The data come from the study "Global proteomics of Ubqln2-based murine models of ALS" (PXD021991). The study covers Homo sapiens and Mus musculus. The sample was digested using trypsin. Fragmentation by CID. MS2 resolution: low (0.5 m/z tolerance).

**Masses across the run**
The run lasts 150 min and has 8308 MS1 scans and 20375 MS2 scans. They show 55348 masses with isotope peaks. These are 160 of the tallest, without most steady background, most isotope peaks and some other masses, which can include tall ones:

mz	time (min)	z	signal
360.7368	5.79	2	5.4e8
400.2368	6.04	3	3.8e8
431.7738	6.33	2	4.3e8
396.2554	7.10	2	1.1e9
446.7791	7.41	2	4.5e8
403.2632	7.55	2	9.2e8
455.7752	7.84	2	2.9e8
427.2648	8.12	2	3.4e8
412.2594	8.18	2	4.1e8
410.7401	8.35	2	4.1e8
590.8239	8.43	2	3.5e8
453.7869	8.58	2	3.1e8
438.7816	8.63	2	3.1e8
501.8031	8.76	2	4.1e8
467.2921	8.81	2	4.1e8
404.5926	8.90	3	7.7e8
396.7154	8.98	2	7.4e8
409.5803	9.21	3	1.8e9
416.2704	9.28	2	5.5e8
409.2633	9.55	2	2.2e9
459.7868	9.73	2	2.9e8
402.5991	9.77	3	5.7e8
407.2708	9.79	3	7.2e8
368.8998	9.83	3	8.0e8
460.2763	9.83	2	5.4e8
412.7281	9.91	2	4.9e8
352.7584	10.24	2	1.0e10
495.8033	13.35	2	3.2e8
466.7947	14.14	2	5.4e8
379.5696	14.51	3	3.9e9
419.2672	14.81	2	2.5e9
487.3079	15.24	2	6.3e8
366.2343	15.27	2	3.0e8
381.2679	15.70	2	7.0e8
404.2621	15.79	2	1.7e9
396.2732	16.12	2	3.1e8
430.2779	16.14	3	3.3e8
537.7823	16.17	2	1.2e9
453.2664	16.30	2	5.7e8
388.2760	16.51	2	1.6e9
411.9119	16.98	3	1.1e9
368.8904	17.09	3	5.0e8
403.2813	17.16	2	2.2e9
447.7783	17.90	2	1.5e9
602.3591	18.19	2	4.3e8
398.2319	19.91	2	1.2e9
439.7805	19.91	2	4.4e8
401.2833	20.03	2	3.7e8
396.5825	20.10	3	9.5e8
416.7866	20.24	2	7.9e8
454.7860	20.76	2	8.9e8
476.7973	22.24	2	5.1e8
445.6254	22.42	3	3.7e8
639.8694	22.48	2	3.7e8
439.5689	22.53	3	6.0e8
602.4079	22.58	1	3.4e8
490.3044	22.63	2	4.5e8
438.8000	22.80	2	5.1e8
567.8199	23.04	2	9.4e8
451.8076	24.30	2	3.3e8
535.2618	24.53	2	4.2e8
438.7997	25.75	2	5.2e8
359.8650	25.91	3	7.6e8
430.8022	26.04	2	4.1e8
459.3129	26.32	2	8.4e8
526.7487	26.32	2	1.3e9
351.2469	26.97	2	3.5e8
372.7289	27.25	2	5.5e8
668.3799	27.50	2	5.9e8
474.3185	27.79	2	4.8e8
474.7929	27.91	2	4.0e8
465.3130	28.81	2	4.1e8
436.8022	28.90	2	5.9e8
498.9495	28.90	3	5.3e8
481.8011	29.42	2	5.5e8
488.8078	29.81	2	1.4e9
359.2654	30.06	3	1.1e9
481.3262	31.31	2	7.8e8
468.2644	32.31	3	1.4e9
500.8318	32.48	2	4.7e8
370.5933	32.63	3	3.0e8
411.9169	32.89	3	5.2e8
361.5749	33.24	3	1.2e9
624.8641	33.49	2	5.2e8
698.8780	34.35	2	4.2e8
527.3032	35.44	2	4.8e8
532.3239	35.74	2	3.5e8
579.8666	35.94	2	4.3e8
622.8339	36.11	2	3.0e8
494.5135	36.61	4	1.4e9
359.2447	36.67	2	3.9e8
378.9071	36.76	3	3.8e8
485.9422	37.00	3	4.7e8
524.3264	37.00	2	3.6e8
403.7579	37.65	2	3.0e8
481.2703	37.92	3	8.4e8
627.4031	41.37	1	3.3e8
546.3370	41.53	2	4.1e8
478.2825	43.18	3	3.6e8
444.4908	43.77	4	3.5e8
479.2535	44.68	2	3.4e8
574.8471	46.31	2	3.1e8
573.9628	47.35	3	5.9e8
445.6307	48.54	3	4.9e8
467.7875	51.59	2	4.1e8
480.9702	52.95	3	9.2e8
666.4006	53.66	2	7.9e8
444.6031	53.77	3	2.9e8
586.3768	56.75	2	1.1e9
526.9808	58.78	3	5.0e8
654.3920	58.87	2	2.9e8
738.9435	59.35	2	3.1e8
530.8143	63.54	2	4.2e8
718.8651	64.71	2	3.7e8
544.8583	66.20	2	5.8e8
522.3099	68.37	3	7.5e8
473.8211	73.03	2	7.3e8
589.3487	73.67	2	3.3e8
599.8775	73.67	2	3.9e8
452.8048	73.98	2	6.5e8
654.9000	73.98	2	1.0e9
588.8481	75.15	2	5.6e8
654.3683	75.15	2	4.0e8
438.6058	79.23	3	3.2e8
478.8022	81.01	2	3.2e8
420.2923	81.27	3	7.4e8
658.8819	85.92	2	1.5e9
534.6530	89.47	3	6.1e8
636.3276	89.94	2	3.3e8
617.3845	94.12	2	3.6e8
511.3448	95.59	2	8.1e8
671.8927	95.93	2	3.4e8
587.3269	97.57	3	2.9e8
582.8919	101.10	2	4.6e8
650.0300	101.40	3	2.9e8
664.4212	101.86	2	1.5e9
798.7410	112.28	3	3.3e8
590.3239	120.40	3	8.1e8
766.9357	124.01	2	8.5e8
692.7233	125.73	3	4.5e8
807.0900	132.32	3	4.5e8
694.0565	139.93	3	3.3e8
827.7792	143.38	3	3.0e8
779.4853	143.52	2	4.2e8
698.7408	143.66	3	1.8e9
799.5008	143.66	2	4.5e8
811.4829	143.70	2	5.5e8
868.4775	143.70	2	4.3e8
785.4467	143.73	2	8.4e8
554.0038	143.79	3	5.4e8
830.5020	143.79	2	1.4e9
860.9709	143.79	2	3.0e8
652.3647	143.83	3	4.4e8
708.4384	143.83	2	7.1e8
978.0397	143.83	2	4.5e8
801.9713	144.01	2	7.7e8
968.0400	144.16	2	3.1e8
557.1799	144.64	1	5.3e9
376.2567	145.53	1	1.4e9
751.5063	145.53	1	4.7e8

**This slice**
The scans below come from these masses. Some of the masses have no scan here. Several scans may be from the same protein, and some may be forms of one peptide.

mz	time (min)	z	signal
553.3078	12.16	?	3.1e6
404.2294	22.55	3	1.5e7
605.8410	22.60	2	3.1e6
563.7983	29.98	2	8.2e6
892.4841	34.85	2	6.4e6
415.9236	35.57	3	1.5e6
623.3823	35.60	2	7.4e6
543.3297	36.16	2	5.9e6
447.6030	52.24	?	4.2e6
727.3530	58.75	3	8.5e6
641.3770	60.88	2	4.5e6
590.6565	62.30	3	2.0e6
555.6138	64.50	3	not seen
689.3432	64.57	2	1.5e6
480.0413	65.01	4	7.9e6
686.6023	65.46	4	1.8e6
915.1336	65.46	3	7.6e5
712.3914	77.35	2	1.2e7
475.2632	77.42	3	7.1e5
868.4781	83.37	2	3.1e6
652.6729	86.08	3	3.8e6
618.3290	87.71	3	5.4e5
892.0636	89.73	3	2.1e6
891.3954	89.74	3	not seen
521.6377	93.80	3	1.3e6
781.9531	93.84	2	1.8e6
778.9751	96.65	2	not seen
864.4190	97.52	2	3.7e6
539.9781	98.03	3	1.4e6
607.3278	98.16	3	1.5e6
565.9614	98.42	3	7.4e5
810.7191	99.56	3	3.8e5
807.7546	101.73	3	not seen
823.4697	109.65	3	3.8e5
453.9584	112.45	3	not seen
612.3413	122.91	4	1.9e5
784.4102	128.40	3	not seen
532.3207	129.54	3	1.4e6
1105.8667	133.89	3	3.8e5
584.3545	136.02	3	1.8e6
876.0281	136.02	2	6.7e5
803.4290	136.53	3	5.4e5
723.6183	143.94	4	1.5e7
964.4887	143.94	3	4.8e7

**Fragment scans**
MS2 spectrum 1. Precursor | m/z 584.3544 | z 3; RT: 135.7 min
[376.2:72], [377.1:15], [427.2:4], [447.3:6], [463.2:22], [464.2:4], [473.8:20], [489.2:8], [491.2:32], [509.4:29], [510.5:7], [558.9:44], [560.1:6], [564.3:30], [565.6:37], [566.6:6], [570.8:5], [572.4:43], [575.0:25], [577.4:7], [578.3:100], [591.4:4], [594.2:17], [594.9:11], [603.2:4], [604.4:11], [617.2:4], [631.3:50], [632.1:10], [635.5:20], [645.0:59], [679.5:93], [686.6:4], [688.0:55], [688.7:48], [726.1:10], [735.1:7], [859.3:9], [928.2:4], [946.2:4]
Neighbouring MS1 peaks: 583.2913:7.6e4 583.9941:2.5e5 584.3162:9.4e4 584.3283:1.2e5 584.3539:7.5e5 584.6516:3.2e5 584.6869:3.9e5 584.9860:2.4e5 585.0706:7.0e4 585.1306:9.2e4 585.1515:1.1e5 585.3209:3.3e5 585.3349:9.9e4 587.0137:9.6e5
Fragment assignments: 376.2 is y1 +K[TMT6plex], 463.2 is y2 +S, 564.3 is y3 +T, 635.5 is y4 +A, 473.8 is b7^2, 509.4 is b8^2 +A, 558.9 is b9^2 +V, 594.2 is b10^2 +A, 645.0 is b11^2 +T, 679.5 is b12-H2O^2 or y12^2, 578.3 is p-H2O^3, 377.1 is y1+i, 464.2 is y2+i
Putative peptide: [TMT6plex]-YGLIQAAAVATSK[TMT6plex]
Match probability: 99%
Source protein: Plexin-B1 (Plxnb1, Q8CJH3)

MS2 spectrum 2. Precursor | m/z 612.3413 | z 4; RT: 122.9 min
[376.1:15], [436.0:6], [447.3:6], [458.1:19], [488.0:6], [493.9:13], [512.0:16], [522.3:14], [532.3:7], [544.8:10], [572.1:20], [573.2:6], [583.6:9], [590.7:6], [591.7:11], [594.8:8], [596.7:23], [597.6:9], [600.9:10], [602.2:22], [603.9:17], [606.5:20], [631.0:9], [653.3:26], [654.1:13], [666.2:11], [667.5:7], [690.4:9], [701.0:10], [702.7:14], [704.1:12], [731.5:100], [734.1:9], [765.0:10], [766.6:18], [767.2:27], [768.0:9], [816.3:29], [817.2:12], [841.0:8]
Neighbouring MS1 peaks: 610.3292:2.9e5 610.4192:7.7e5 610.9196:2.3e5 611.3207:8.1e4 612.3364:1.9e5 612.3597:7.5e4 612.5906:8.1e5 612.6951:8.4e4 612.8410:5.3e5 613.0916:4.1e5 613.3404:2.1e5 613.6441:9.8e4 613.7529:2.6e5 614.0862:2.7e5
Fragment assignments: 458.1 is y9^2, 522.3 is y10^2 +Q, 572.1 is y11^2 +V, 766.6 is b9^2, 816.3 is y8 or b10^2
Putative peptide: [TMT6plex]-EEEK[TMT6plex]DTNVQVLMVLGAGR
Match probability: 40%
Source protein: Protein arginine N-methyltransferase 5 (PRMT5, O14744, Homo sapiens), if the peptide is right

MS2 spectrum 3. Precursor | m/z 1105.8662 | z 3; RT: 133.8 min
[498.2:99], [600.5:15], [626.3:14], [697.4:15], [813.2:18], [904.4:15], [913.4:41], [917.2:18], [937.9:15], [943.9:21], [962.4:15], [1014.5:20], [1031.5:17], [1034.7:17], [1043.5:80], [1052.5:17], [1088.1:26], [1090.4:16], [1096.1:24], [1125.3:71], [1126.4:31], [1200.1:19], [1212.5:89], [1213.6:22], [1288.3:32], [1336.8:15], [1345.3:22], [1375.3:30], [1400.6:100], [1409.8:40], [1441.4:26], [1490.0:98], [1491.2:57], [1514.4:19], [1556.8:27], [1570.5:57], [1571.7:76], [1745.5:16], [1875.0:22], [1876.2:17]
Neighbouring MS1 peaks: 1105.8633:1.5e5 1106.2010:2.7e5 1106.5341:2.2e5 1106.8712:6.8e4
Fragment assignments: 498.2 is y4, 626.3 is y5 +Q, 697.4 is y6 +A, 1125.3 is y10, 1212.5 is y11 +S, 1441.4 is y14 +GTA, 1570.5 is y15 +E, 913.4 is y18^2 +PSA, 1014.5 is y20^2 +SD, 917.2 is b6, 1288.3 is b10, 1375.3 is b11 +S, 1745.5 is b15, 937.9 is b16^2 +E, 1052.5 is b19^2 +GTA, 1096.1 is b20^2 +S, 1345.3 is b25^2, 1409.8 is b26^2 +Q, 1514.4 is b28^2 +PL, 1571.7 is b29^2 +I, 904.4 is y18-H2O^2, 1043.5 is b19-H2O^2, 1400.6 is b26-H2O^2, 962.4 is y19-NH3^2 or y19-H2O^2, 1200.1 is y24^2 or b22-H2O^2, 1336.8 is b25-H2O^2 or b25-NH3^2, 1126.4 is y10+i, 1213.6 is y11+i
Putative peptide: [TMT6plex]-WALSTEDANASDPSAEGTASPESDAQPLIR
Match probability: 90%
Source protein: Cytospin-B (Specc1, Q5SXY1)

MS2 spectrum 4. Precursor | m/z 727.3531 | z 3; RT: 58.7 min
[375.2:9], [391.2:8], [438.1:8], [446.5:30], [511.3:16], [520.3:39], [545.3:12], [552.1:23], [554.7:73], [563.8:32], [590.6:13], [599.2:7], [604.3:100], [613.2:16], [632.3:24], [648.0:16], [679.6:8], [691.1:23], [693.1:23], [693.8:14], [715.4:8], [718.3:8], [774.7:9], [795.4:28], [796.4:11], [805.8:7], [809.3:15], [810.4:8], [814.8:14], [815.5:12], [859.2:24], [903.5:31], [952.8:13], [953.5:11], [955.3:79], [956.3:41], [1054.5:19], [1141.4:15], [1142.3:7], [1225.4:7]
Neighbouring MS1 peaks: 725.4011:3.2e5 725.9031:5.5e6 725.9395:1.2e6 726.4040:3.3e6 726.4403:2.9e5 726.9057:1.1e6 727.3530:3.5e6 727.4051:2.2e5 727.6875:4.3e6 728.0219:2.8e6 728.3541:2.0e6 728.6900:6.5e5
Fragment assignments: 375.2 is y3 +VTR, 545.3 is y5 +VA, 632.3 is y6 +S, 795.4 is y7 +Y, 955.3 is y8 +C[Carbamidomethyl], 1054.5 is y9 +V, 1141.4 is y10 +S, 814.8 is y14^2, 438.1 is b2 +[TMT6plex]-AH, 552.1 is b3 +N, 809.3 is b5 +PC[Carbamidomethyl], 520.3 is b7^2 +TE, 563.8 is b8^2 +S, 1225.4 is b9 +V, 613.2 is b9^2, 693.1 is b10^2 +C[Carbamidomethyl], 774.7 is b11^2 +Y, 903.5 is b14^2 +SVA, 952.8 is b15^2 +V, 805.8 is y14-H2O^2, 554.7 is b8-H2O^2, 604.3 is b9-H2O^2, 796.4 is y7+i, 810.4 is b5+i, 956.3 is y8+i, 1142.3 is y10+i
Putative peptide: [TMT6plex]-AHNPC[Carbamidomethyl]TESVC[Carbamidomethyl]YSVAVTR
Match probability: 98%
Source protein: Signal-induced proliferation-associated 1-like protein 1 (Sipa1l1, Q8C0T5)

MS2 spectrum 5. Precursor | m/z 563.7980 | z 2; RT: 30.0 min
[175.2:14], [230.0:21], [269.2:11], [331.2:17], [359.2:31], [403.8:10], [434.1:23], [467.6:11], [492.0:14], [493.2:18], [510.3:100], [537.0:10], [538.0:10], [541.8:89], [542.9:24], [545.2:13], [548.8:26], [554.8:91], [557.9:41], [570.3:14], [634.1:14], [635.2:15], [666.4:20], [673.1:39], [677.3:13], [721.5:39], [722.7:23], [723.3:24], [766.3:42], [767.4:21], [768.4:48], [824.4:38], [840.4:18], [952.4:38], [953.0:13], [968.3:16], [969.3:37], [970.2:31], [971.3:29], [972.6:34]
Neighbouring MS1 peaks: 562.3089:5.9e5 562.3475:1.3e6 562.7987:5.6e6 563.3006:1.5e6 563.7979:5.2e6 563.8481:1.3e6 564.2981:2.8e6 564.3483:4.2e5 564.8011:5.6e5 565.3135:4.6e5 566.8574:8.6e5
Fragment assignments: 175.2 is y1 +R, 840.4 is y7, 434.1 is b2 +[TMT6plex]-GF, 666.4 is b4 +MT, 723.3 is b5 +G, 824.4 is b6 +T, 952.4 is b7 +Q, 545.2 is y5-NH3, 554.8 is p-H2O^2
Putative peptide: [TMT6plex]-GFMTGTQR
Match probability: 99%
Source protein: AT-rich interaction domain 1B (Arid1b, A0A338P6U8)

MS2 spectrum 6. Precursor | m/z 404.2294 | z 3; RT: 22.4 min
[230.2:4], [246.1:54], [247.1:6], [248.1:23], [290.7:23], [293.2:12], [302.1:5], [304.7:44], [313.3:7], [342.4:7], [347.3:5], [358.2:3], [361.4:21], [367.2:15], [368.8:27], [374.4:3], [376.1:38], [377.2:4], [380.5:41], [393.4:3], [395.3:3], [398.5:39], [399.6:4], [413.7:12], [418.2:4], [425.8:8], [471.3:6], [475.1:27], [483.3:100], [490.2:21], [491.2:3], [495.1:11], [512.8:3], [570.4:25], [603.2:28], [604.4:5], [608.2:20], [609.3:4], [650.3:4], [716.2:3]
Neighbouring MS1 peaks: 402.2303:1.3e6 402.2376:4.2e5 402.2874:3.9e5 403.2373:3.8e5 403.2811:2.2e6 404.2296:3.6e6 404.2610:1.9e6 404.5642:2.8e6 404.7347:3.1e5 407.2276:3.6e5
Fragment assignments: 246.1 is y2 +AR, 490.2 is y4 +ED, 603.2 is y5 +L, 302.1 is y5^2, 716.2 is y6 +L, 367.2 is b1 +[TMT6plex]-H, 495.1 is b2 +Q, 248.1 is b2^2, 608.2 is b3 +L, 304.7 is b3^2, 361.4 is b4^2 +L, 425.8 is b5^2 +E, 483.3 is b6^2 +D, 293.2 is y5-H2O^2, 413.7 is y7-H2O^2, 398.5 is p-H2O^3, 491.2 is y4+i, 604.4 is y5+i, 609.3 is b3+i
Putative peptide: [TMT6plex]-HQLLEDAR
Match probability: 99%
Source protein: Liprin-alpha-4 (PPFIA4, O75335, Homo sapiens)

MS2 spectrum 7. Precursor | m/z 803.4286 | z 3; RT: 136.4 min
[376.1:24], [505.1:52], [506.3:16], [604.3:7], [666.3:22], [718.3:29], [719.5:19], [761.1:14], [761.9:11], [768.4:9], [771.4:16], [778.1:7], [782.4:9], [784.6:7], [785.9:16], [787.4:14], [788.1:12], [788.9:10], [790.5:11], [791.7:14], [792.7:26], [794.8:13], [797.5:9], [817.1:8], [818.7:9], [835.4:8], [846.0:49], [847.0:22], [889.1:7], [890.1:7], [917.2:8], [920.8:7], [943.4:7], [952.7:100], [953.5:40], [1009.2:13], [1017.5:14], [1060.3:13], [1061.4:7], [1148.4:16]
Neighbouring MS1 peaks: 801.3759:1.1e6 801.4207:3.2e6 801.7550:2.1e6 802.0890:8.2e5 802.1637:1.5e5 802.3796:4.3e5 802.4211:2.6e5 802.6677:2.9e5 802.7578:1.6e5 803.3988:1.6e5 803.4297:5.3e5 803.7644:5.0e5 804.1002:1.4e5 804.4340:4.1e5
Fragment assignments: 376.1 is y1 +K[TMT6plex], 604.3 is y3 +VE, 718.3 is y4 +N, 1148.4 is b8, 761.1 is b12^2, 846.0 is b14^2 +AV, 771.4 is y13-H2O^2, 835.4 is y14-H2O^2, 787.4 is b13-H2O^2, 505.1 is y2 or b2, 952.7 is y16^2 or b16^2, 797.5 is p-H2O^3
Putative peptide: [TMT6plex]-QFSEQGLESIDGAVNVEK[TMT6plex]
Match probability: 90%
Source protein: Double-stranded RNA-binding protein Staufen homolog 2 (Stau2, Q8CJ67)

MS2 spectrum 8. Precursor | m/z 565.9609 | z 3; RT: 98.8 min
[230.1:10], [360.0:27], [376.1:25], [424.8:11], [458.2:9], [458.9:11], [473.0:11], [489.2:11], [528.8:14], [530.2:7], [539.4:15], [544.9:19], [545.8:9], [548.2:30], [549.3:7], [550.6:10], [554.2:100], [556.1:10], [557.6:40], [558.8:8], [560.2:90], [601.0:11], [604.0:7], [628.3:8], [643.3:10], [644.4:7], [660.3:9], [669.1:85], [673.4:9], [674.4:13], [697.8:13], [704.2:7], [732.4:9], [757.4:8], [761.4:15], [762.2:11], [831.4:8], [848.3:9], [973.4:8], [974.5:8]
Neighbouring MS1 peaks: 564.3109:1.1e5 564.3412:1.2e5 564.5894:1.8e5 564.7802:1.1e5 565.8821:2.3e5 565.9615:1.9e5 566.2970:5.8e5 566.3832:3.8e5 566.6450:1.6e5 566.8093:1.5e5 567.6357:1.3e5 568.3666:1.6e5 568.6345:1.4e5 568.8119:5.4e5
Fragment assignments: 360.0 is y3 +GQR, 473.0 is y4 +L, 601.0 is y5 +Q, 704.2 is b4, 548.2 is b8^2, 669.1 is b10^2 +QL, 697.8 is b11^2 +G, 424.8 is y7^2 or b6^2, 539.4 is b8-H2O^2 or b3-H2O, 848.3 is y7 or b6, 560.2 is p-H2O^3
Putative peptide: [TMT6plex]-IVDFGSSC[Carbamidomethyl]QLGQR
Match probability: 99%
Source protein: Dual specificity tyrosine-phosphorylation-regulated kinase 1A (Dyrk1a, Q61214) (or a close relative)

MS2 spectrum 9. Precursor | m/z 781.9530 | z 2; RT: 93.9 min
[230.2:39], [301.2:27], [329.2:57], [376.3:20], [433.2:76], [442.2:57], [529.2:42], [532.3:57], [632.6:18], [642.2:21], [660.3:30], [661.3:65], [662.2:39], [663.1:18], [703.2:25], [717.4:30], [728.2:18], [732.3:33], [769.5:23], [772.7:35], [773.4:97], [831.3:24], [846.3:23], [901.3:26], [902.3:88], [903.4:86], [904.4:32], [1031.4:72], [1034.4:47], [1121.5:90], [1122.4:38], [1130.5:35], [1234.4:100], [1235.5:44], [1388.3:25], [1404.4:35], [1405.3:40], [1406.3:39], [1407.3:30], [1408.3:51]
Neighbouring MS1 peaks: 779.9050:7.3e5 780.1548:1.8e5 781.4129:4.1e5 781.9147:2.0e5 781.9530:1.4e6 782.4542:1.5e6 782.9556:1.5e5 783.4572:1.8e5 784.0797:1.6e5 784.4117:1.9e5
Fragment assignments: 376.3 is y1 +K[TMT6plex], 433.2 is y2 +G, 532.3 is y3 +V, 661.3 is y4 +E, 732.3 is y5 +A, 846.3 is y6 +N, 903.4 is y7 +G, 1034.4 is y8 +M, 1121.5 is y9 +S, 1234.4 is y10 +I, 329.2 is b1 +[TMT6plex]-V, 442.2 is b2 +I, 529.2 is b3 +S, 660.3 is b4 +M, 717.4 is b5 +G, 831.3 is b6 +N, 902.3 is b7 +A, 1031.4 is b8 +E, 1130.5 is b9 +V, 642.2 is b4-H2O, 301.2 is a1, 772.7 is p-H2O^2, 904.4 is y7+i, 1122.4 is y9+i, 1235.5 is y10+i
Putative peptide: [TMT6plex]-VISMGNAEVGK[TMT6plex]
Match probability: 99%
Source protein: DnaJ homolog subfamily C member 27 (Dnajc27, Q8CFP6)

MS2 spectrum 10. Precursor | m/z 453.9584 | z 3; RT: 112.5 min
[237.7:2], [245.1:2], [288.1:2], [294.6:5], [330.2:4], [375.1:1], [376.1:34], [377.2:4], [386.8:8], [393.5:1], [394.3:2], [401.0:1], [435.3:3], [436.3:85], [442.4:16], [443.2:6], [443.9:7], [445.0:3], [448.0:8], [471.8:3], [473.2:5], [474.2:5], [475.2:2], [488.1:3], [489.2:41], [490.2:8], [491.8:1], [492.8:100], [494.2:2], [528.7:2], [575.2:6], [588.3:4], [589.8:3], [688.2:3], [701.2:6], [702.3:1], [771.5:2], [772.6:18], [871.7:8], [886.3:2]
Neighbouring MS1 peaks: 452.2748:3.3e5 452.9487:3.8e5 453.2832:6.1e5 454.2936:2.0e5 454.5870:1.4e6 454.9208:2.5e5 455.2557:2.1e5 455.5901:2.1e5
Fragment assignments: 376.1 is y1 +K[TMT6plex], 489.2 is y2 +L, 330.2 is y4^2 +VA, 772.6 is y5 +L, 386.8 is y5^2, 473.2 is b3 +[TMT6plex]-VSG, 588.3 is b4 +D, 294.6 is b4^2, 701.2 is b5 +L, 436.3 is b7^2 +VA, 492.8 is b8^2 +L, 435.3 is y6-H2O^2, 448.0 is p-H2O^3, 377.2 is y1+i, 490.2 is y2+i, 702.3 is b5+i
Putative peptide: [TMT6plex]-VSGDLVALK[TMT6plex]
Match probability: 85%
Other possibilities: [TMT6plex]-LSDGVAVLK[TMT6plex] - 5%
Source protein: Mitogen-activated protein kinase kinase kinase kinase 1 (MAP4K1, Q92918, Homo sapiens)

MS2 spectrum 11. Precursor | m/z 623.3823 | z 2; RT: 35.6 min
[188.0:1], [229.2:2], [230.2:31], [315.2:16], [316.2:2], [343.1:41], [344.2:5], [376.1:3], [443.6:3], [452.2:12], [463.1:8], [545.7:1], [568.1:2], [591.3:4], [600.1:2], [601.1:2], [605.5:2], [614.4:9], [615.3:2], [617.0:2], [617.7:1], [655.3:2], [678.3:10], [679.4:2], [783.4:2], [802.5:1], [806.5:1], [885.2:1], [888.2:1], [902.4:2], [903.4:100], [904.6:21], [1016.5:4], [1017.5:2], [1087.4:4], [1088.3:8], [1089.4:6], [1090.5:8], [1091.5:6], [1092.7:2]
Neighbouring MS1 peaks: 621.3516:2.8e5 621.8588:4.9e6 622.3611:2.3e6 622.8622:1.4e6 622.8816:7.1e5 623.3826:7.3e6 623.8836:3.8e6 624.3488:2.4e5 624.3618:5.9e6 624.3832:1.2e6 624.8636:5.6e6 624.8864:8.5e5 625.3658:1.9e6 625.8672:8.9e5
Fragment assignments: 376.1 is y1 +K[TMT6plex], 463.1 is y2 +S, 591.3 is y3 +Q, 678.3 is y4 +S, 903.4 is y6 +PQ, 452.2 is y6^2, 343.1 is b1 +[TMT6plex]-L, 568.1 is b3 +PQ, 655.3 is b4 +S, 783.4 is b5 +Q, 315.2 is a1, 614.4 is p-H2O^2, 679.4 is y4+i, 904.6 is y6+i
Putative peptide: [TMT6plex]-LPQSQSK[TMT6plex]
Match probability: 99%
Source protein: Serine/threonine-protein kinase PAK 5 (Pak5, Q8C015)

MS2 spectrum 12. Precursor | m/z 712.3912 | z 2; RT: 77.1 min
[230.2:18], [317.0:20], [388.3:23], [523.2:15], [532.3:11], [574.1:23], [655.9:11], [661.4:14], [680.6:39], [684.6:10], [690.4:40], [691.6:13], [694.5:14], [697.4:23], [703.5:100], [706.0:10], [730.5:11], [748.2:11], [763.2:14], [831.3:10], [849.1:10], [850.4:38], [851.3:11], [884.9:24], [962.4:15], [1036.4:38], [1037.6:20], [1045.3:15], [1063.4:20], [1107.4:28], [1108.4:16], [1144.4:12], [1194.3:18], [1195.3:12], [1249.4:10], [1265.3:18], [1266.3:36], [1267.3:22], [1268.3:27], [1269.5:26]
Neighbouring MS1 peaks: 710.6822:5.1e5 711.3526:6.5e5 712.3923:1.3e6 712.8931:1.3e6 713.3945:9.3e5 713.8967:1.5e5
Fragment assignments: 763.2 is y7, 850.4 is y8 +S, 1036.4 is y9 +W, 1107.4 is y10 +A, 317.0 is b1 +[TMT6plex]-S, 574.1 is b3 +AW, 748.2 is b5 +SS, 962.4 is b7 +TL, 1063.4 is b8 +T, 1249.4 is b10 +VS, 831.3 is b6-H2O, 1045.3 is b8-H2O, 1144.4 is b9-H2O, 703.5 is p-H2O^2, 851.3 is y8+i, 1108.4 is y10+i
Putative peptide: [TMT6plex]-SAWSSTLTVSR
Match probability: 99%
Source protein: Disks large-associated protein 1 (Dlgap1, Q9D415)

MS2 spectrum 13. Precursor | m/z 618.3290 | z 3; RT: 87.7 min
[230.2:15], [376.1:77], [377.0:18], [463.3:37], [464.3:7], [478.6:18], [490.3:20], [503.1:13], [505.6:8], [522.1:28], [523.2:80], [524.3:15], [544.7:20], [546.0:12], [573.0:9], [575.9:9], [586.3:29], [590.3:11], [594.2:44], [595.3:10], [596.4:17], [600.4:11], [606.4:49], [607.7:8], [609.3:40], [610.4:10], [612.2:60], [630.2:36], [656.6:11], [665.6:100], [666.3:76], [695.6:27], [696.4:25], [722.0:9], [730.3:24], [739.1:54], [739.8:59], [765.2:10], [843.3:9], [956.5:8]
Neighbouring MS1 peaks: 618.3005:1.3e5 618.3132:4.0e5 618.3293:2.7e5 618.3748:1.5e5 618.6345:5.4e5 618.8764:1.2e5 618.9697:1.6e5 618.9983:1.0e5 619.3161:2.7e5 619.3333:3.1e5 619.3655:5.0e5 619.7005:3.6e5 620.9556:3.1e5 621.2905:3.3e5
Fragment assignments: 376.1 is y1 +K[TMT6plex], 463.3 is y2 +S, 594.2 is y3 +M, 505.6 is y7^2, 600.4 is b3 +[TMT6plex]-LEQ, 843.3 is b5 +QD, 956.5 is b6 +L, 478.6 is b6^2, 522.1 is b7^2 +S, 630.2 is b9^2 +SE, 695.6 is b10^2 +M, 739.8 is b11^2 +S, 730.3 is b11-H2O^2, 612.2 is p-H2O^3, 377.0 is y1+i, 464.3 is y2+i, 595.3 is y3+i
Putative peptide: [TMT6plex]-LEQQDLSSEMSK[TMT6plex]
Match probability: 99%
Source protein: General transcription factor 3C polypeptide 2 (Gtf3c2, Q8BL74)

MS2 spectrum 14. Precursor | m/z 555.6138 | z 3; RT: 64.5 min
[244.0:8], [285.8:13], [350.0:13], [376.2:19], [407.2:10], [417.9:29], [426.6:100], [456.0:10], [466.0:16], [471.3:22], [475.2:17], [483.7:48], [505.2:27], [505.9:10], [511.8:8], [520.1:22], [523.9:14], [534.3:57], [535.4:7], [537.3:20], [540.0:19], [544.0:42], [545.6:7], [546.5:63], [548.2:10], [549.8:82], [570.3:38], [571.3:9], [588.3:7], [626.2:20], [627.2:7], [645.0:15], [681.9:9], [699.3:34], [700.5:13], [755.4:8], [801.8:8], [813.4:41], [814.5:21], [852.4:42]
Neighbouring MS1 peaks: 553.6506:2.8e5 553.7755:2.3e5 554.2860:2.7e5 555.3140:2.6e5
Fragment assignments: 466.0 is y3 +YQR, 626.2 is y4 +C[Carbamidomethyl], 755.4 is y5 +E, 852.4 is y6 +P, 426.6 is y6^2, 483.7 is y7^2 +N, 548.2 is y8^2 +E, 471.3 is b3 +[TMT6plex]-ALG, 570.3 is b4 +V, 285.8 is b4^2, 699.3 is b5 +E, 813.4 is b6 +N, 407.2 is b6^2, 456.0 is b7^2 +P, 520.1 is b8^2 +E, 681.9 is b10^2 +C[Carbamidomethyl]Y, 549.8 is p-H2O^3, 571.3 is b4+i, 627.2 is y4+i, 814.5 is b6+i
Putative peptide: [TMT6plex]-ALGVENPEC[Carbamidomethyl]YQR
Match probability: 99%
Source protein: Major facilitator superfamily domain-containing protein 4A (Mfsd4a, Q6PDC8)

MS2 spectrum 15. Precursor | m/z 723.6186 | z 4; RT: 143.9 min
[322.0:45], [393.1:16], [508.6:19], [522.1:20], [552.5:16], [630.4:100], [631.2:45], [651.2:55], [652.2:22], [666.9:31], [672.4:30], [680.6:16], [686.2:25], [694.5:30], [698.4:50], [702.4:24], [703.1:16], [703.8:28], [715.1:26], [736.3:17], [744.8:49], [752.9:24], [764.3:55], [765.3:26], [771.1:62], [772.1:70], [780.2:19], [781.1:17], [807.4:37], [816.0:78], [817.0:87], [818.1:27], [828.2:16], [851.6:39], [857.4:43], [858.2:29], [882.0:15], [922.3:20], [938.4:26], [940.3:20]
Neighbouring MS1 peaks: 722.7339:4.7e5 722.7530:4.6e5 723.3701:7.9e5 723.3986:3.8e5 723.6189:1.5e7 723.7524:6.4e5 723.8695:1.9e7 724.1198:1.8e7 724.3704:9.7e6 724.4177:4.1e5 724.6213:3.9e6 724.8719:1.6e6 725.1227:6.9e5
Fragment assignments: 322.0 is y2 +FR, 393.1 is y3 +A, 522.1 is y4 +E, 651.2 is y5 +E, 764.3 is y6 +L, 922.3 is y8 +SA, 666.9 is y12^2, 702.4 is y13^2 +A, 752.9 is y14^2 +T, 817.0 is y16^2 +GA, 938.4 is y18^2 +NE, 672.4 is b4, 744.8 is b13^2, 816.0 is b15^2 +AA, 652.2 is y5+i, 765.3 is y6+i
Putative peptide: [TMT6plex]-LSLESEGANEGATAAPELSALEEAFR
Match probability: 99%
Source protein: Tubulin polymerization-promoting protein (Tppp, Q7TQD2)

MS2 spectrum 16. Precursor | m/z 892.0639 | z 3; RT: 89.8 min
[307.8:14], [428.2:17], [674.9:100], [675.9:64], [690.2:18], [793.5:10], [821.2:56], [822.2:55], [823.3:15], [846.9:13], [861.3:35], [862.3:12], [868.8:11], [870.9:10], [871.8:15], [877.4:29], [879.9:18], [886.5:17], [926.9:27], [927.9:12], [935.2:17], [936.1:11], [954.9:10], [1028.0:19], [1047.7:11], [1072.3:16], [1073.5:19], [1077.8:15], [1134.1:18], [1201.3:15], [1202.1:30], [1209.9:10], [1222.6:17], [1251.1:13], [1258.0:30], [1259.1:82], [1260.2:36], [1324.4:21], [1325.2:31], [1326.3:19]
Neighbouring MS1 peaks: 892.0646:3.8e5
Fragment assignments: 428.2 is y3 +RPR, 307.8 is y5^2 +GE, 674.9 is y10^2, 1077.8 is y17^2, 690.2 is b4, 821.2 is b5 +M, 1324.4 is b9, 1201.3 is b17^2, 1072.3 is y8-NH3, 868.8 is y13-H2O^2
Putative peptide: [TMT6plex]-C[Carbamidomethyl]QTAMPQYDC[Carbamidomethyl]VWC[Carbamidomethyl]EGERPR at M+2
Match probability: 98%
Source protein: Plexin-B1 (Plxnb1, Q8CJH3)

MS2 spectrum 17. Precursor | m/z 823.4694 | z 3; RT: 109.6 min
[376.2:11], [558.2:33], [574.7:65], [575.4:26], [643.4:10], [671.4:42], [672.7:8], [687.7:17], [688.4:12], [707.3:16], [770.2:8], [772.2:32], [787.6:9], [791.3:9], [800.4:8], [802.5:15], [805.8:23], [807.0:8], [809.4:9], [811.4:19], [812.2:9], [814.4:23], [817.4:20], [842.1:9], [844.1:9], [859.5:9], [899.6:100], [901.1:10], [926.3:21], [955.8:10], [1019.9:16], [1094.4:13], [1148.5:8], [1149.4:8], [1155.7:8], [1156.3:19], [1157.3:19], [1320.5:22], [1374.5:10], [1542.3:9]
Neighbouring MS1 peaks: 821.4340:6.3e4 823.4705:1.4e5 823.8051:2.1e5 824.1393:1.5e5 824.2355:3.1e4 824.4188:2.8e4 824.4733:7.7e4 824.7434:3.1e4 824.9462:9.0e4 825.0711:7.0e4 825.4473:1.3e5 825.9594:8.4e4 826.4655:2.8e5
Fragment assignments: 376.2 is y1 +K[TMT6plex], 707.3 is y4 +PAY, 1148.5 is y8, 574.7 is y8^2, 1374.5 is y10 +PE, 687.7 is y10^2, 772.2 is y12^2 +PA, 899.6 is y15^2 +PAS, 955.8 is y16^2 +L, 1019.9 is y17^2 +Q, 558.2 is b3 +[TMT6plex]-SLQ, 671.4 is b4 +L, 926.3 is b7 +PAS, 1094.4 is b9 +PA, 1320.5 is b11 +PE, 811.4 is a6, 817.4 is p-H2O^3
Putative peptide: [TMT6plex]-SLQLPASPAPEPSTRPAYK[TMT6plex]
Match probability: 90%
Source protein: Pleckstrin homology domain-containing family A member 6 (Plekha6, Q7TQG1)

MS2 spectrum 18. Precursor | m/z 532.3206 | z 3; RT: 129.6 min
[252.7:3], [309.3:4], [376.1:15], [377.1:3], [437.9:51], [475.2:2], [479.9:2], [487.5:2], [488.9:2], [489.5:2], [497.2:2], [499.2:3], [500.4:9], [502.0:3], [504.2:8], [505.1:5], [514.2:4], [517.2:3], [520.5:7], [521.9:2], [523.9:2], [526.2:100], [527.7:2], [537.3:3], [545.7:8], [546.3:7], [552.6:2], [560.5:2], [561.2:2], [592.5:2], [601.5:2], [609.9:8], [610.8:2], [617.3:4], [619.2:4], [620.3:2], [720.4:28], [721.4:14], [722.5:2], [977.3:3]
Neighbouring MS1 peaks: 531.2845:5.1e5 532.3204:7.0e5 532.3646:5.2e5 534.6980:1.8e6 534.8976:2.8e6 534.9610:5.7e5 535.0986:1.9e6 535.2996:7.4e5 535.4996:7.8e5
Fragment assignments: 376.1 is y1 +K[TMT6plex], 504.2 is y2 +Q, 252.7 is y2^2, 617.3 is y3 +L, 309.3 is y3^2, 437.9 is y5^2 +PC[Carbamidomethyl], 619.2 is b3 +[TMT6plex]-YLL, 720.4 is b4 +T, 977.3 is b6 +PC[Carbamidomethyl], 545.7 is b7^2 +L, 609.9 is b8^2 +Q, 526.2 is p-H2O^3, 377.1 is y1+i, 620.3 is b3+i, 721.4 is b4+i
Putative peptide: [TMT6plex]-YLLTPC[Carbamidomethyl]LQK[TMT6plex] at M+1
Match probability: 80%
Source protein: Proteasome assembly chaperone 2 (Psmg2, Q9EST4), if the peptide is right

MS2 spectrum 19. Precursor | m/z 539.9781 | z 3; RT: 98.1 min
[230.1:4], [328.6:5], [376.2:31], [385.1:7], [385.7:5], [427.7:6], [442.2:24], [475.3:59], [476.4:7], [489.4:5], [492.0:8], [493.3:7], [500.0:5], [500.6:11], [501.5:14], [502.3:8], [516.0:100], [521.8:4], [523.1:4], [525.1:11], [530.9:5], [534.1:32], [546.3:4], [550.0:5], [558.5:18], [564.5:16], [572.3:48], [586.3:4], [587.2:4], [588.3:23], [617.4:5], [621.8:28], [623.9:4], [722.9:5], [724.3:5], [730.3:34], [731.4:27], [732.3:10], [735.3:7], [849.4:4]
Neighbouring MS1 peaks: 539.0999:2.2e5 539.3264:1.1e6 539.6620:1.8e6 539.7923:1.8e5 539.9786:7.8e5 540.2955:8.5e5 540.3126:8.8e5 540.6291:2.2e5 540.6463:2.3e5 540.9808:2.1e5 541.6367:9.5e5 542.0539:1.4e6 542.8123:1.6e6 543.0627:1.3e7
Fragment assignments: 376.2 is y1 +K[TMT6plex], 475.3 is y2 +V, 588.3 is y3 +I, 735.3 is y4 +F, 849.4 is y5 +N, 328.6 is b3^2 +[TMT6plex]-EHC[Carbamidomethyl], 385.1 is b4^2 +L, 442.2 is b5^2 +N, 516.0 is b6^2 +F, 572.3 is b7^2 +I, 621.8 is b8^2 +V, 534.1 is p-H2O^3, 476.4 is y2+i
Putative peptide: [TMT6plex]-EHC[Carbamidomethyl]LNFIVK[TMT6plex]
Match probability: 95%
Source protein: Leucine-zipper-like transcriptional regulator 1 (Lztr1, Q9CQ33)

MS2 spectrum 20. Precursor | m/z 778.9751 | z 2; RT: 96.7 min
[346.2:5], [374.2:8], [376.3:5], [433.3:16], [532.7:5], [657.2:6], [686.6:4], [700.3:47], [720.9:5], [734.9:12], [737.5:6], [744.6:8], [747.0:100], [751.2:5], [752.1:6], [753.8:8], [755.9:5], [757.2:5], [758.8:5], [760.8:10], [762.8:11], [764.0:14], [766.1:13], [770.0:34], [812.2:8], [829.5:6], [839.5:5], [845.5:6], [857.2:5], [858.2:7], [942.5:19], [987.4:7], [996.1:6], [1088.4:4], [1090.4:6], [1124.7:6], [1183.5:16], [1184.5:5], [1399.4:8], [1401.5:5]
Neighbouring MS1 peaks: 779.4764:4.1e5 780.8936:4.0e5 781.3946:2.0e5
Fragment assignments: 376.3 is y1 +K[TMT6plex], 433.3 is y2 +G, 700.3 is y5 +PAV, 1183.5 is y10, 374.2 is b2 +[TMT6plex]-GS, 657.2 is b5 +PVS, 744.6 is b6 +S, 1124.7 is b10, 839.5 is b7-H2O, 346.2 is a2, 829.5 is a7, 770.0 is p-H2O^2, 1184.5 is y10+i
Putative peptide: [TMT6plex]-GSPVSSLPAVGK[TMT6plex]
Match probability: 99%
Source protein: AT-rich interaction domain 1B (Arid1b, A0A338P6U8)

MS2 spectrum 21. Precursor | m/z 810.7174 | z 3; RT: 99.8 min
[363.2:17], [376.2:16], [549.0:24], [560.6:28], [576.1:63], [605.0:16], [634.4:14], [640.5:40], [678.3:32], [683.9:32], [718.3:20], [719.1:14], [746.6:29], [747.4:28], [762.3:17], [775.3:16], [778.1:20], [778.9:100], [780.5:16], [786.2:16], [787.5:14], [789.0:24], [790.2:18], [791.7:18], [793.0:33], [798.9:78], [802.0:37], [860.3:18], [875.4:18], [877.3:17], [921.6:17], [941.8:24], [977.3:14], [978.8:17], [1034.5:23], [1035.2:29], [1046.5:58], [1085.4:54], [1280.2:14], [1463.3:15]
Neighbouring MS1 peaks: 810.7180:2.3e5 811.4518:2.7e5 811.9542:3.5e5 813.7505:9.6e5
Fragment assignments: 363.2 is y3 +TSR, 678.3 is y5 +EW, 977.3 is y8 +GLE, 576.1 is y10^2 +SS, 605.0 is b11^2, 640.5 is b12^2 +A, 683.9 is b13^2 +S, 941.8 is b18^2, 1034.5 is b19^2 +W, 1085.4 is b20^2 +T, 718.3 is b14-H2O^2, 877.3 is b17^2 or b7-NH3
Putative peptide: [TMT6plex]-ASATC[Carbamidomethyl]SSATAAASSGLEEWTSR
Match probability: 90%
Source protein: OTU domain-containing protein 5 (Otud5, Q3U2S4)

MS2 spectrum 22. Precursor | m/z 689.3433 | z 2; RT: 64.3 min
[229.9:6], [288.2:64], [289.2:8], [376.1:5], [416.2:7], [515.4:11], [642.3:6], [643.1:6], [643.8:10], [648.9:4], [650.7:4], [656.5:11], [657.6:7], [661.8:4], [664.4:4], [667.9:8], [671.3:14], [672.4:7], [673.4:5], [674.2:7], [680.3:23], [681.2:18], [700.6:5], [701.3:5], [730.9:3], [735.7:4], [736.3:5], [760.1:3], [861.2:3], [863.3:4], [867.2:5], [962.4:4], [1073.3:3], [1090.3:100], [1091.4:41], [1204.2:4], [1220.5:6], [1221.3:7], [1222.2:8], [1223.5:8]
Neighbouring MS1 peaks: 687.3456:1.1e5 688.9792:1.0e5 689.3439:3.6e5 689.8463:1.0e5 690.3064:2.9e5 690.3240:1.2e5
Fragment assignments: 288.2 is y2 +IR, 863.3 is y6, 962.4 is y7 +V, 1091.4 is y8 +E, 416.2 is b2 +[TMT6plex]-GE, 515.4 is b3 +V, 701.3 is b4 +W, 861.2 is b5 +C[Carbamidomethyl], 1090.3 is b7 +ND, 680.3 is p-H2O^2
Putative peptide: [TMT6plex]-GEVWC[Carbamidomethyl]NDIR
Match probability: 99%
Source protein: Mitochondrial intermediate peptidase (Mipep, A6H611)

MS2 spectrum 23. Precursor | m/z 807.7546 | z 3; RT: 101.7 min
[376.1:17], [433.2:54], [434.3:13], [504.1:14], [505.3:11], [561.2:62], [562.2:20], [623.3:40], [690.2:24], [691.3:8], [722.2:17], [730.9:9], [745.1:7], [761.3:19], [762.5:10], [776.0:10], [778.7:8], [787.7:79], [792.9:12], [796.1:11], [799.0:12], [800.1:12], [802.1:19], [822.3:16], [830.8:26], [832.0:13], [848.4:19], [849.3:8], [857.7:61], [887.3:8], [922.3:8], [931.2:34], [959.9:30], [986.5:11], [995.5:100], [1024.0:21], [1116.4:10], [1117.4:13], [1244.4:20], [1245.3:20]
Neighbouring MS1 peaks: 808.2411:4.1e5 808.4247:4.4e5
Fragment assignments: 376.1 is y1 +K[TMT6plex], 433.2 is y2 +G, 504.1 is y3 +A, 561.2 is y4 +G, 690.2 is y5 +E, 761.3 is y6 +A, 848.4 is y7 +S, 887.3 is b7, 1116.4 is b10 +SAA, 1244.4 is b12 +GA, 623.3 is b12^2, 730.9 is b14^2 +SE, 787.7 is b15^2 +L, 830.8 is b16^2 +S, 931.2 is b18^2 +AE, 959.9 is b19^2 +G, 1024.0 is b21^2 +AG, 857.7 is b17-H2O^2, 995.5 is b20^2 or y20-H2O^2, 434.3 is y2+i, 562.2 is y4+i, 691.3 is y5+i, 849.3 is y7+i
Putative peptide: [TMT6plex]-SPADSLSSAAGASELSAEGAGK[TMT6plex]
Match probability: 99%
Source protein: Interferon regulatory factor 2-binding protein 2 (Irf2bp2, E9Q1P8)

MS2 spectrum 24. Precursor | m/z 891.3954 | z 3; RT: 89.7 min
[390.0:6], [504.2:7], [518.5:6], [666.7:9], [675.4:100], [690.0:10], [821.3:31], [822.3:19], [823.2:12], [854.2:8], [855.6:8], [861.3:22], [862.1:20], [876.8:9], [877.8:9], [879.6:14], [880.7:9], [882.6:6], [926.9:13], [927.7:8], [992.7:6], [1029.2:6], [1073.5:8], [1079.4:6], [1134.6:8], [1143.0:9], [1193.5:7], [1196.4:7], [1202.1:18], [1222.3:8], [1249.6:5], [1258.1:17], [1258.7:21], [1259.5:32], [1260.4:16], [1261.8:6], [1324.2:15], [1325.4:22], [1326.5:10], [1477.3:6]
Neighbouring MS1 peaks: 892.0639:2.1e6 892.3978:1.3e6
Fragment assignments: 877.8 is y13^2, 390.0 is b1 +[TMT6plex]-C[Carbamidomethyl], 690.0 is b4 +QTA, 821.3 is b5 +M, 1324.2 is b9, 1249.6 is b18^2, 1029.2 is b7-NH3, 822.3 is b5+i
Putative peptide: [TMT6plex]-C[Carbamidomethyl]QTAMPQYDC[Carbamidomethyl]VWC[Carbamidomethyl]EGERPR
Match probability: 90%
Source protein: Plexin-B1 (Plxnb1, Q8CJH3)

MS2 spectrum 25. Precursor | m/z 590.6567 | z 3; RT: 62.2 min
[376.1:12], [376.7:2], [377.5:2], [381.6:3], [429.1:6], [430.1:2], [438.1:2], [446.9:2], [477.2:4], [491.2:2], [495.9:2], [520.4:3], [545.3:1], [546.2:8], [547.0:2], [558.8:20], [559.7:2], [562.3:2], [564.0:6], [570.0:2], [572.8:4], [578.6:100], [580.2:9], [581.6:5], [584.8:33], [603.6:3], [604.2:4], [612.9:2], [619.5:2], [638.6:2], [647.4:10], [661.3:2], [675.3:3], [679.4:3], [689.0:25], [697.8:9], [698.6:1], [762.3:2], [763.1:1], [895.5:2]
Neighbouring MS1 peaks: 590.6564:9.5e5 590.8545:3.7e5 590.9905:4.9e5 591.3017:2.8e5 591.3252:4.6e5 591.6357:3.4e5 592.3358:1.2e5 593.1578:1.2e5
Fragment assignments: 376.1 is y1 +K[TMT6plex], 679.4 is y4 +DST, 604.2 is b4, 675.3 is b5 +A, 381.6 is b6^2 +S, 603.6 is b10^2, 647.4 is b11^2 +S, 697.8 is b12^2 +T, 429.1 is b7-H2O^2, 689.0 is b12-H2O^2, 546.2 is b9^2 or y3-H2O, 584.8 is p-H2O^3
Putative peptide: [TMT6plex]-SSTVASLDTDSTK[TMT6plex]
Match probability: 99%
Source protein: Integrin beta-1-binding protein 1 (Itgb1bp1, O35671)

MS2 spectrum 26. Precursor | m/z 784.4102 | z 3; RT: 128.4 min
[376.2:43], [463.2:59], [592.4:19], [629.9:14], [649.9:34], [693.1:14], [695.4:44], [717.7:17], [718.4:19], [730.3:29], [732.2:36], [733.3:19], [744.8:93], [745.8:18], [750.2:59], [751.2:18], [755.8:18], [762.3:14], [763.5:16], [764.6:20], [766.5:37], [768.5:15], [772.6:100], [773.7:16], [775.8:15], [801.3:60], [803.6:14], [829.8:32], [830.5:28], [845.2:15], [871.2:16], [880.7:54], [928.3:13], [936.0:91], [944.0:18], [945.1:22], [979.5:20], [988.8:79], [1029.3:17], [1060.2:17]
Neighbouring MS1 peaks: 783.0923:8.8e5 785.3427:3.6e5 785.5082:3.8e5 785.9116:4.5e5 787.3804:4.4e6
Fragment assignments: 376.2 is y1 +K[TMT6plex], 463.2 is y2 +S, 592.4 is y3 +E, 693.1 is y4 +T, 750.2 is y5 +G, 1029.3 is b8, 695.4 is b11^2 +SC[Carbamidomethyl]L, 744.8 is b12^2 +V, 801.3 is b13^2 +L, 829.8 is b14^2 +G, 880.7 is b15^2 +T, 945.1 is b16^2 +E, 988.8 is b17^2 +S, 629.9 is b10-H2O^2, 936.0 is b16-H2O^2, 979.5 is b17-H2O^2, 751.2 is y5+i
Putative peptide: [TMT6plex]-NLADEDAASC[Carbamidomethyl]LVLGTESK[TMT6plex]
Match probability: 90%
Source protein: BBSome complex member BBS1 (Bbs1, Q3V3N7)

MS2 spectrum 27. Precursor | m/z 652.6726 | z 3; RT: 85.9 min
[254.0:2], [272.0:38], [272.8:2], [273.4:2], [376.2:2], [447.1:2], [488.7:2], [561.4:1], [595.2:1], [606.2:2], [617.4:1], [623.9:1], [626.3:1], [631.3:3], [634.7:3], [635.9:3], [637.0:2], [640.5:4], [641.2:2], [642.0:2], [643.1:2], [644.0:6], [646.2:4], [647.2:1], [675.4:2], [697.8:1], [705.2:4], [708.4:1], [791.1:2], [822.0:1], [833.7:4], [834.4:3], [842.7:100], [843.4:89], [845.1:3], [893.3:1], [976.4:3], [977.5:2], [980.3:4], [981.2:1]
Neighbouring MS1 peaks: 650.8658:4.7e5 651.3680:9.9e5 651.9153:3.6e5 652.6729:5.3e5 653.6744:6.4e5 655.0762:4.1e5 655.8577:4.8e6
Fragment assignments: 272.0 is y2 +PR, 976.4 is y8, 488.7 is y8^2, 980.3 is b7, 842.7 is b13^2, 977.5 is y8+i, 981.2 is b7+i
Putative peptide: [TMT6plex]-SDYINASPIIEHDPR
Match probability: 90%
Source protein: Receptor-type tyrosine-protein phosphatase-like N (Ptprn, Q60673)

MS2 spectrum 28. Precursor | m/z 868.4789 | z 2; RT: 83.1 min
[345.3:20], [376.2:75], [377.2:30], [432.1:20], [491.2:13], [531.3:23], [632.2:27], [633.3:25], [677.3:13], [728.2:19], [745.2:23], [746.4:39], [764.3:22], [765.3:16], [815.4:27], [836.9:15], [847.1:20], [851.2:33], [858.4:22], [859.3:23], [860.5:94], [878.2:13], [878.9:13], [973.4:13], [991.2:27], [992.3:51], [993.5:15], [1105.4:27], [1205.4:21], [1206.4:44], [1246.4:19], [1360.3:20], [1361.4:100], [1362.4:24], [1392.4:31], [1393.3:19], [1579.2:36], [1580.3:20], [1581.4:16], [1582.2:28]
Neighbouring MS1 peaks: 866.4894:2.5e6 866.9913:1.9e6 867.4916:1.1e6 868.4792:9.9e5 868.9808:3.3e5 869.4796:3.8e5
Fragment assignments: 376.2 is y1 +K[TMT6plex], 491.2 is y2 +D, 677.3 is y4 +GE, 764.3 is y5 +S, 878.2 is y6 +N, 991.2 is y7 +L, 1205.4 is y9 +TI, 345.3 is b1 +[TMT6plex]-D, 432.1 is b2 +S, 531.3 is b3 +V, 632.2 is b4 +T, 745.2 is b5 +I, 858.4 is b6 +L, 973.4 is y7-H2O, 859.3 is p-H2O^2
Putative peptide: [TMT6plex]-DSVTILNSGEDK[TMT6plex]
Match probability: 99%
Source protein: Inositol polyphosphate 5-phosphatase OCRL (Ocrl, Q6NVF0)

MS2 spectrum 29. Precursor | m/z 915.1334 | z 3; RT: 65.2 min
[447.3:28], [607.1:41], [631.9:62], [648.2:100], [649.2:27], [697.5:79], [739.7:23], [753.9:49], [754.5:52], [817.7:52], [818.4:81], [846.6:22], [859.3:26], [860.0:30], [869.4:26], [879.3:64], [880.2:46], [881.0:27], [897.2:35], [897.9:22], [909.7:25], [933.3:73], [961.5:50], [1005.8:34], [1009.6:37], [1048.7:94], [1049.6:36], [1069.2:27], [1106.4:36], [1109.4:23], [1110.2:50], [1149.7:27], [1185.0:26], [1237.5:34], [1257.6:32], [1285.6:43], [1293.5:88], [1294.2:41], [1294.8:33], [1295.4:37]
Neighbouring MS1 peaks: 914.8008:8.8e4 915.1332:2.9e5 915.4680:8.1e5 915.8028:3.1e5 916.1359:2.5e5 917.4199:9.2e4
Fragment assignments: 447.3 is y2 +AK[TMT6plex], 607.1 is y3 +C[Carbamidomethyl], 879.3 is y6 +GSQ, 1109.4 is y8 +TE, 1237.5 is y9 +Q, 1048.7 is y14^2, 1106.4 is y15^2 +D, 648.2 is b4, 631.9 is b7^2 +K[TMT6plex]QE, 697.5 is b8^2 +M, 753.9 is b9^2 +L, 818.4 is b10^2 +Q, 933.3 is b12^2 +TE, 961.5 is b13^2 +G, 1069.2 is b15^2 +SQ, 1185.0 is b17^2 +C[Carbamidomethyl]A, 859.3 is b11-H2O^2, 649.2 is b4+i, 880.2 is y6+i
Putative peptide: [TMT6plex]-SSEDK[TMT6plex]QEMLQTEGSQC[Carbamidomethyl]AK[TMT6plex]
Match probability: 99%
Source protein: V-type proton ATPase subunit H (Atp6v1h, Q8BVE3)

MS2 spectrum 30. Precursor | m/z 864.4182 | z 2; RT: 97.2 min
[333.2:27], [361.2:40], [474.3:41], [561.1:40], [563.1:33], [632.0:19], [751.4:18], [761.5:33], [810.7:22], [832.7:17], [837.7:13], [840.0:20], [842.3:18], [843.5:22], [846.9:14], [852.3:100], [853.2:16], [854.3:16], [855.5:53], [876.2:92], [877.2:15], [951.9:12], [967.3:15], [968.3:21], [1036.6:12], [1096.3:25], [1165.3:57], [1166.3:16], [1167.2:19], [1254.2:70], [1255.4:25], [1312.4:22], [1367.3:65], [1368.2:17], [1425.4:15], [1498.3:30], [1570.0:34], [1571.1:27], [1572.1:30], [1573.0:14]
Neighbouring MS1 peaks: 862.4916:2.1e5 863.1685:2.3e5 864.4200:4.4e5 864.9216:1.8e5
Fragment assignments: 563.1 is y4, 852.3 is y6 +C[Carbamidomethyl]E, 967.3 is y7 +D, 1096.3 is y8 +E, 1167.2 is y9 +A, 1254.2 is y10 +S, 1367.3 is y11 +I, 361.2 is b1 +[TMT6plex]-M, 474.3 is b2 +I, 561.1 is b3 +S, 632.0 is b4 +A, 761.5 is b5 +E, 876.2 is b6 +D, 1165.3 is b8 +C[Carbamidomethyl]E, 1312.4 is b9 +F, 1425.4 is b10 +I, 333.2 is a1, 855.5 is p-H2O^2, 853.2 is y6+i, 877.2 is b6+i, 1166.3 is b8+i, 1368.2 is y11+i
Putative peptide: [TMT6plex]-MISAEDC[Carbamidomethyl]EFIQR
Match probability: 99%
Source protein: V-type proton ATPase subunit H (Atp6v1h, Q8BVE3)

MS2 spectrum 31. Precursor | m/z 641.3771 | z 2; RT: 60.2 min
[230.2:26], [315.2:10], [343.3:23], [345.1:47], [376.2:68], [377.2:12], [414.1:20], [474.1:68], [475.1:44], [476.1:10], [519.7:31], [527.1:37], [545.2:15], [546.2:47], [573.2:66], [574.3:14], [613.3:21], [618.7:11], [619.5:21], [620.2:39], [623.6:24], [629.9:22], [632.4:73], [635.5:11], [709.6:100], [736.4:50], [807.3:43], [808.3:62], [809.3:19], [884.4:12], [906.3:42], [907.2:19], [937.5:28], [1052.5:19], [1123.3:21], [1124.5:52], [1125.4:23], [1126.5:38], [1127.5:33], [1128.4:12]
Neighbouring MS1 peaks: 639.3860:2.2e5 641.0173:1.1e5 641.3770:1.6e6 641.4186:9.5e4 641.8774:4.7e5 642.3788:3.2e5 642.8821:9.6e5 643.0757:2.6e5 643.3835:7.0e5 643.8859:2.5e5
Fragment assignments: 376.2 is y1 +K[TMT6plex], 546.2 is y3 +AV, 808.3 is y5 +VY, 937.5 is y6 +E, 345.1 is b1 +[TMT6plex]-D, 474.1 is b2 +E, 573.2 is b3 +V, 807.3 is b5 +YA, 906.3 is b6 +V, 545.2 is a3, 632.4 is p-H2O^2, 377.2 is y1+i, 574.3 is b3+i, 809.3 is y5+i, 907.2 is b6+i
Putative peptide: [TMT6plex]-DEVYAVK[TMT6plex]
Match probability: 99%
Source protein: Protein kinase C epsilon type (Prkce, P16054)

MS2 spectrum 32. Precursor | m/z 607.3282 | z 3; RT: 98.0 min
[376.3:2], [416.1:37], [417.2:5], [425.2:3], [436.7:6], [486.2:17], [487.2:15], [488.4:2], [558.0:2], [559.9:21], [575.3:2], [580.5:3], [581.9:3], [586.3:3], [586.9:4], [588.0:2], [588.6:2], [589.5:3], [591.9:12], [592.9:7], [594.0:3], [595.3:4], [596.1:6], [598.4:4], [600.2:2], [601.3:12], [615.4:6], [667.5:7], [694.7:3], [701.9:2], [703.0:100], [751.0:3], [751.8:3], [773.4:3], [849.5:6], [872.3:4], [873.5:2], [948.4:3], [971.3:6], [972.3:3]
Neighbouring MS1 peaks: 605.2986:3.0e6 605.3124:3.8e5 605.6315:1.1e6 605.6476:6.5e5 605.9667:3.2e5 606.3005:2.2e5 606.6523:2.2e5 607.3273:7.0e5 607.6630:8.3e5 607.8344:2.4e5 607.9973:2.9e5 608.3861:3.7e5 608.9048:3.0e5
Fragment assignments: 416.1 is y4, 615.4 is y6 +QA, 849.5 is y8 +FS, 425.2 is y8^2, 948.4 is y9 +V, 773.4 is b5, 872.3 is b6 +V, 559.9 is b8^2 +VF, 667.5 is b10^2 +SQ, 703.0 is b11^2 +A, 486.2 is b7^2 or a3, 601.3 is p-H2O^3, 417.2 is y4+i, 873.5 is b6+i
Putative peptide: [TMT6plex]-VGQC[Carbamidomethyl]VVVFSQAPSGR
Match probability: 99%
Source protein: F-box only protein 42 (Fbxo42, Q6PDJ6)

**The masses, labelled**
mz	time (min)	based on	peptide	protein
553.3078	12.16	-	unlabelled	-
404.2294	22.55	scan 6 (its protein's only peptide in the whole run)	[TMT6plex]-HQLLEDAR	PPFIA4 (rests on one peptide)
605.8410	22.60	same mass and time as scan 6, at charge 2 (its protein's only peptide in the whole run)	[TMT6plex]-HQLLEDAR	PPFIA4 (rests on one peptide)
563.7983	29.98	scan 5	[TMT6plex]-GFMTGTQR	Arid1b
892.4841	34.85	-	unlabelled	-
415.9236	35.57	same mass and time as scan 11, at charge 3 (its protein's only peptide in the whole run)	[TMT6plex]-LPQSQSK[TMT6plex]	Pak5 (rests on one peptide)
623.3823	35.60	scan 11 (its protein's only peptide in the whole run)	[TMT6plex]-LPQSQSK[TMT6plex]	Pak5 (rests on one peptide)
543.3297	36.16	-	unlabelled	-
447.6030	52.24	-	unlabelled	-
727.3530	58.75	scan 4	[TMT6plex]-AHNPC[Carbamidomethyl]TESVC[Carbamidomethyl]YSVAVTR	Sipa1l1
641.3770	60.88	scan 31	[TMT6plex]-DEVYAVK[TMT6plex]	Prkce
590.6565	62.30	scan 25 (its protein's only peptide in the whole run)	[TMT6plex]-SSTVASLDTDSTK[TMT6plex]	Itgb1bp1 (rests on one peptide)
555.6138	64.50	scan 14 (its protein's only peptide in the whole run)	[TMT6plex]-ALGVENPEC[Carbamidomethyl]YQR	Mfsd4a (rests on one peptide)
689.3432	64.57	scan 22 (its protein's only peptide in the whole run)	[TMT6plex]-GEVWC[Carbamidomethyl]NDIR	Mipep (rests on one peptide)
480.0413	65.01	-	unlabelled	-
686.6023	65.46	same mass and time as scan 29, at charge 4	[TMT6plex]-SSEDK[TMT6plex]QEMLQTEGSQC[Carbamidomethyl]AK[TMT6plex]	Atp6v1h
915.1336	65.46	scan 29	[TMT6plex]-SSEDK[TMT6plex]QEMLQTEGSQC[Carbamidomethyl]AK[TMT6plex]	Atp6v1h
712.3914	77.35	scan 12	[TMT6plex]-SAWSSTLTVSR	Dlgap1
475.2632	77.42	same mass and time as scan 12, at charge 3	[TMT6plex]-SAWSSTLTVSR	Dlgap1
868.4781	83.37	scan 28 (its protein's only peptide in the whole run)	[TMT6plex]-DSVTILNSGEDK[TMT6plex]	Ocrl (rests on one peptide)
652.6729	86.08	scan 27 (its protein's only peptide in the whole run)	[TMT6plex]-SDYINASPIIEHDPR	Ptprn (rests on one peptide)
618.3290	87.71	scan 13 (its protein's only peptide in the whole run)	[TMT6plex]-LEQQDLSSEMSK[TMT6plex]	Gtf3c2 (rests on one peptide)
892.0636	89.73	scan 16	[TMT6plex]-C[Carbamidomethyl]QTAMPQYDC[Carbamidomethyl]VWC[Carbamidomethyl]EGERPR at M+2	Plxnb1
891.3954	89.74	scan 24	[TMT6plex]-C[Carbamidomethyl]QTAMPQYDC[Carbamidomethyl]VWC[Carbamidomethyl]EGERPR	Plxnb1
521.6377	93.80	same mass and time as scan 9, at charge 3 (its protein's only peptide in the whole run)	[TMT6plex]-VISMGNAEVGK[TMT6plex]	Dnajc27 (rests on one peptide)
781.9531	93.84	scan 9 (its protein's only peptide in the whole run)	[TMT6plex]-VISMGNAEVGK[TMT6plex]	Dnajc27 (rests on one peptide)
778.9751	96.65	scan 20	[TMT6plex]-GSPVSSLPAVGK[TMT6plex]	Arid1b
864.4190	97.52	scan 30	[TMT6plex]-MISAEDC[Carbamidomethyl]EFIQR	Atp6v1h
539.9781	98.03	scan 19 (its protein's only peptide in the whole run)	[TMT6plex]-EHC[Carbamidomethyl]LNFIVK[TMT6plex]	Lztr1 (rests on one peptide)
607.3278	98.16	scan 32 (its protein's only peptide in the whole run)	[TMT6plex]-VGQC[Carbamidomethyl]VVVFSQAPSGR	Fbxo42 (rests on one peptide)
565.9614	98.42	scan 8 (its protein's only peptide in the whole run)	[TMT6plex]-IVDFGSSC[Carbamidomethyl]QLGQR	Dyrk1a (or a close relative) (rests on one peptide)
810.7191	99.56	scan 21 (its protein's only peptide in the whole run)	[TMT6plex]-ASATC[Carbamidomethyl]SSATAAASSGLEEWTSR	Otud5 (rests on one peptide)
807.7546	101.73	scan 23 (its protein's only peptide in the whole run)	[TMT6plex]-SPADSLSSAAGASELSAEGAGK[TMT6plex]	Irf2bp2 (rests on one peptide)
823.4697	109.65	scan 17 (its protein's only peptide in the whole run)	[TMT6plex]-SLQLPASPAPEPSTRPAYK[TMT6plex]	Plekha6 (rests on one peptide)
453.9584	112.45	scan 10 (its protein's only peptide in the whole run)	[TMT6plex]-VSGDLVALK[TMT6plex]	MAP4K1 (rests on one peptide)
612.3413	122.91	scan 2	[TMT6plex]-EEEK[TMT6plex]DTNVQVLMVLGAGR (only a guess)	PRMT5, if the peptide is right
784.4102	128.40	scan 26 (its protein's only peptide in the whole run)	[TMT6plex]-NLADEDAASC[Carbamidomethyl]LVLGTESK[TMT6plex]	Bbs1 (rests on one peptide)
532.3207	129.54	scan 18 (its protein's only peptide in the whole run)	[TMT6plex]-YLLTPC[Carbamidomethyl]LQK[TMT6plex] at M+1 (uncertain)	Psmg2, if the peptide is right (rests on one peptide)
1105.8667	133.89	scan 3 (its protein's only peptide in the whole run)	[TMT6plex]-WALSTEDANASDPSAEGTASPESDAQPLIR	Specc1 (rests on one peptide)
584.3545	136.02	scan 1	[TMT6plex]-YGLIQAAAVATSK[TMT6plex]	Plxnb1
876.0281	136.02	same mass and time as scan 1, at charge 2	[TMT6plex]-YGLIQAAAVATSK[TMT6plex]	Plxnb1
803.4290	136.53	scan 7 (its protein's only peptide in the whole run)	[TMT6plex]-QFSEQGLESIDGAVNVEK[TMT6plex]	Stau2 (rests on one peptide)
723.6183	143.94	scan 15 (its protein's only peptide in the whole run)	[TMT6plex]-LSLESEGANEGATAAPELSALEEAFR	Tppp (rests on one peptide)
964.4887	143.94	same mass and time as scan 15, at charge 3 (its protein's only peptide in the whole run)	[TMT6plex]-LSLESEGANEGATAAPELSALEEAFR	Tppp (rests on one peptide)

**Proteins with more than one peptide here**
- Scans 1, 16 and 24: 2 peptides of Plexin-B1 (Plxnb1, Q8CJH3). These scans cover residues 273-285 and 1030-1048 of its 2119 residues.
- Scans 5 and 20: 2 peptides of AT-rich interaction domain 1B (Arid1b, A0A338P6U8). These scans cover residues 785-792 and 1131-1142 of its 2296 residues.
- Scans 29 and 30: 2 peptides of V-type proton ATPase subunit H (Atp6v1h, Q8BVE3). These scans cover residues 41-52 and 58-75 of its 483 residues.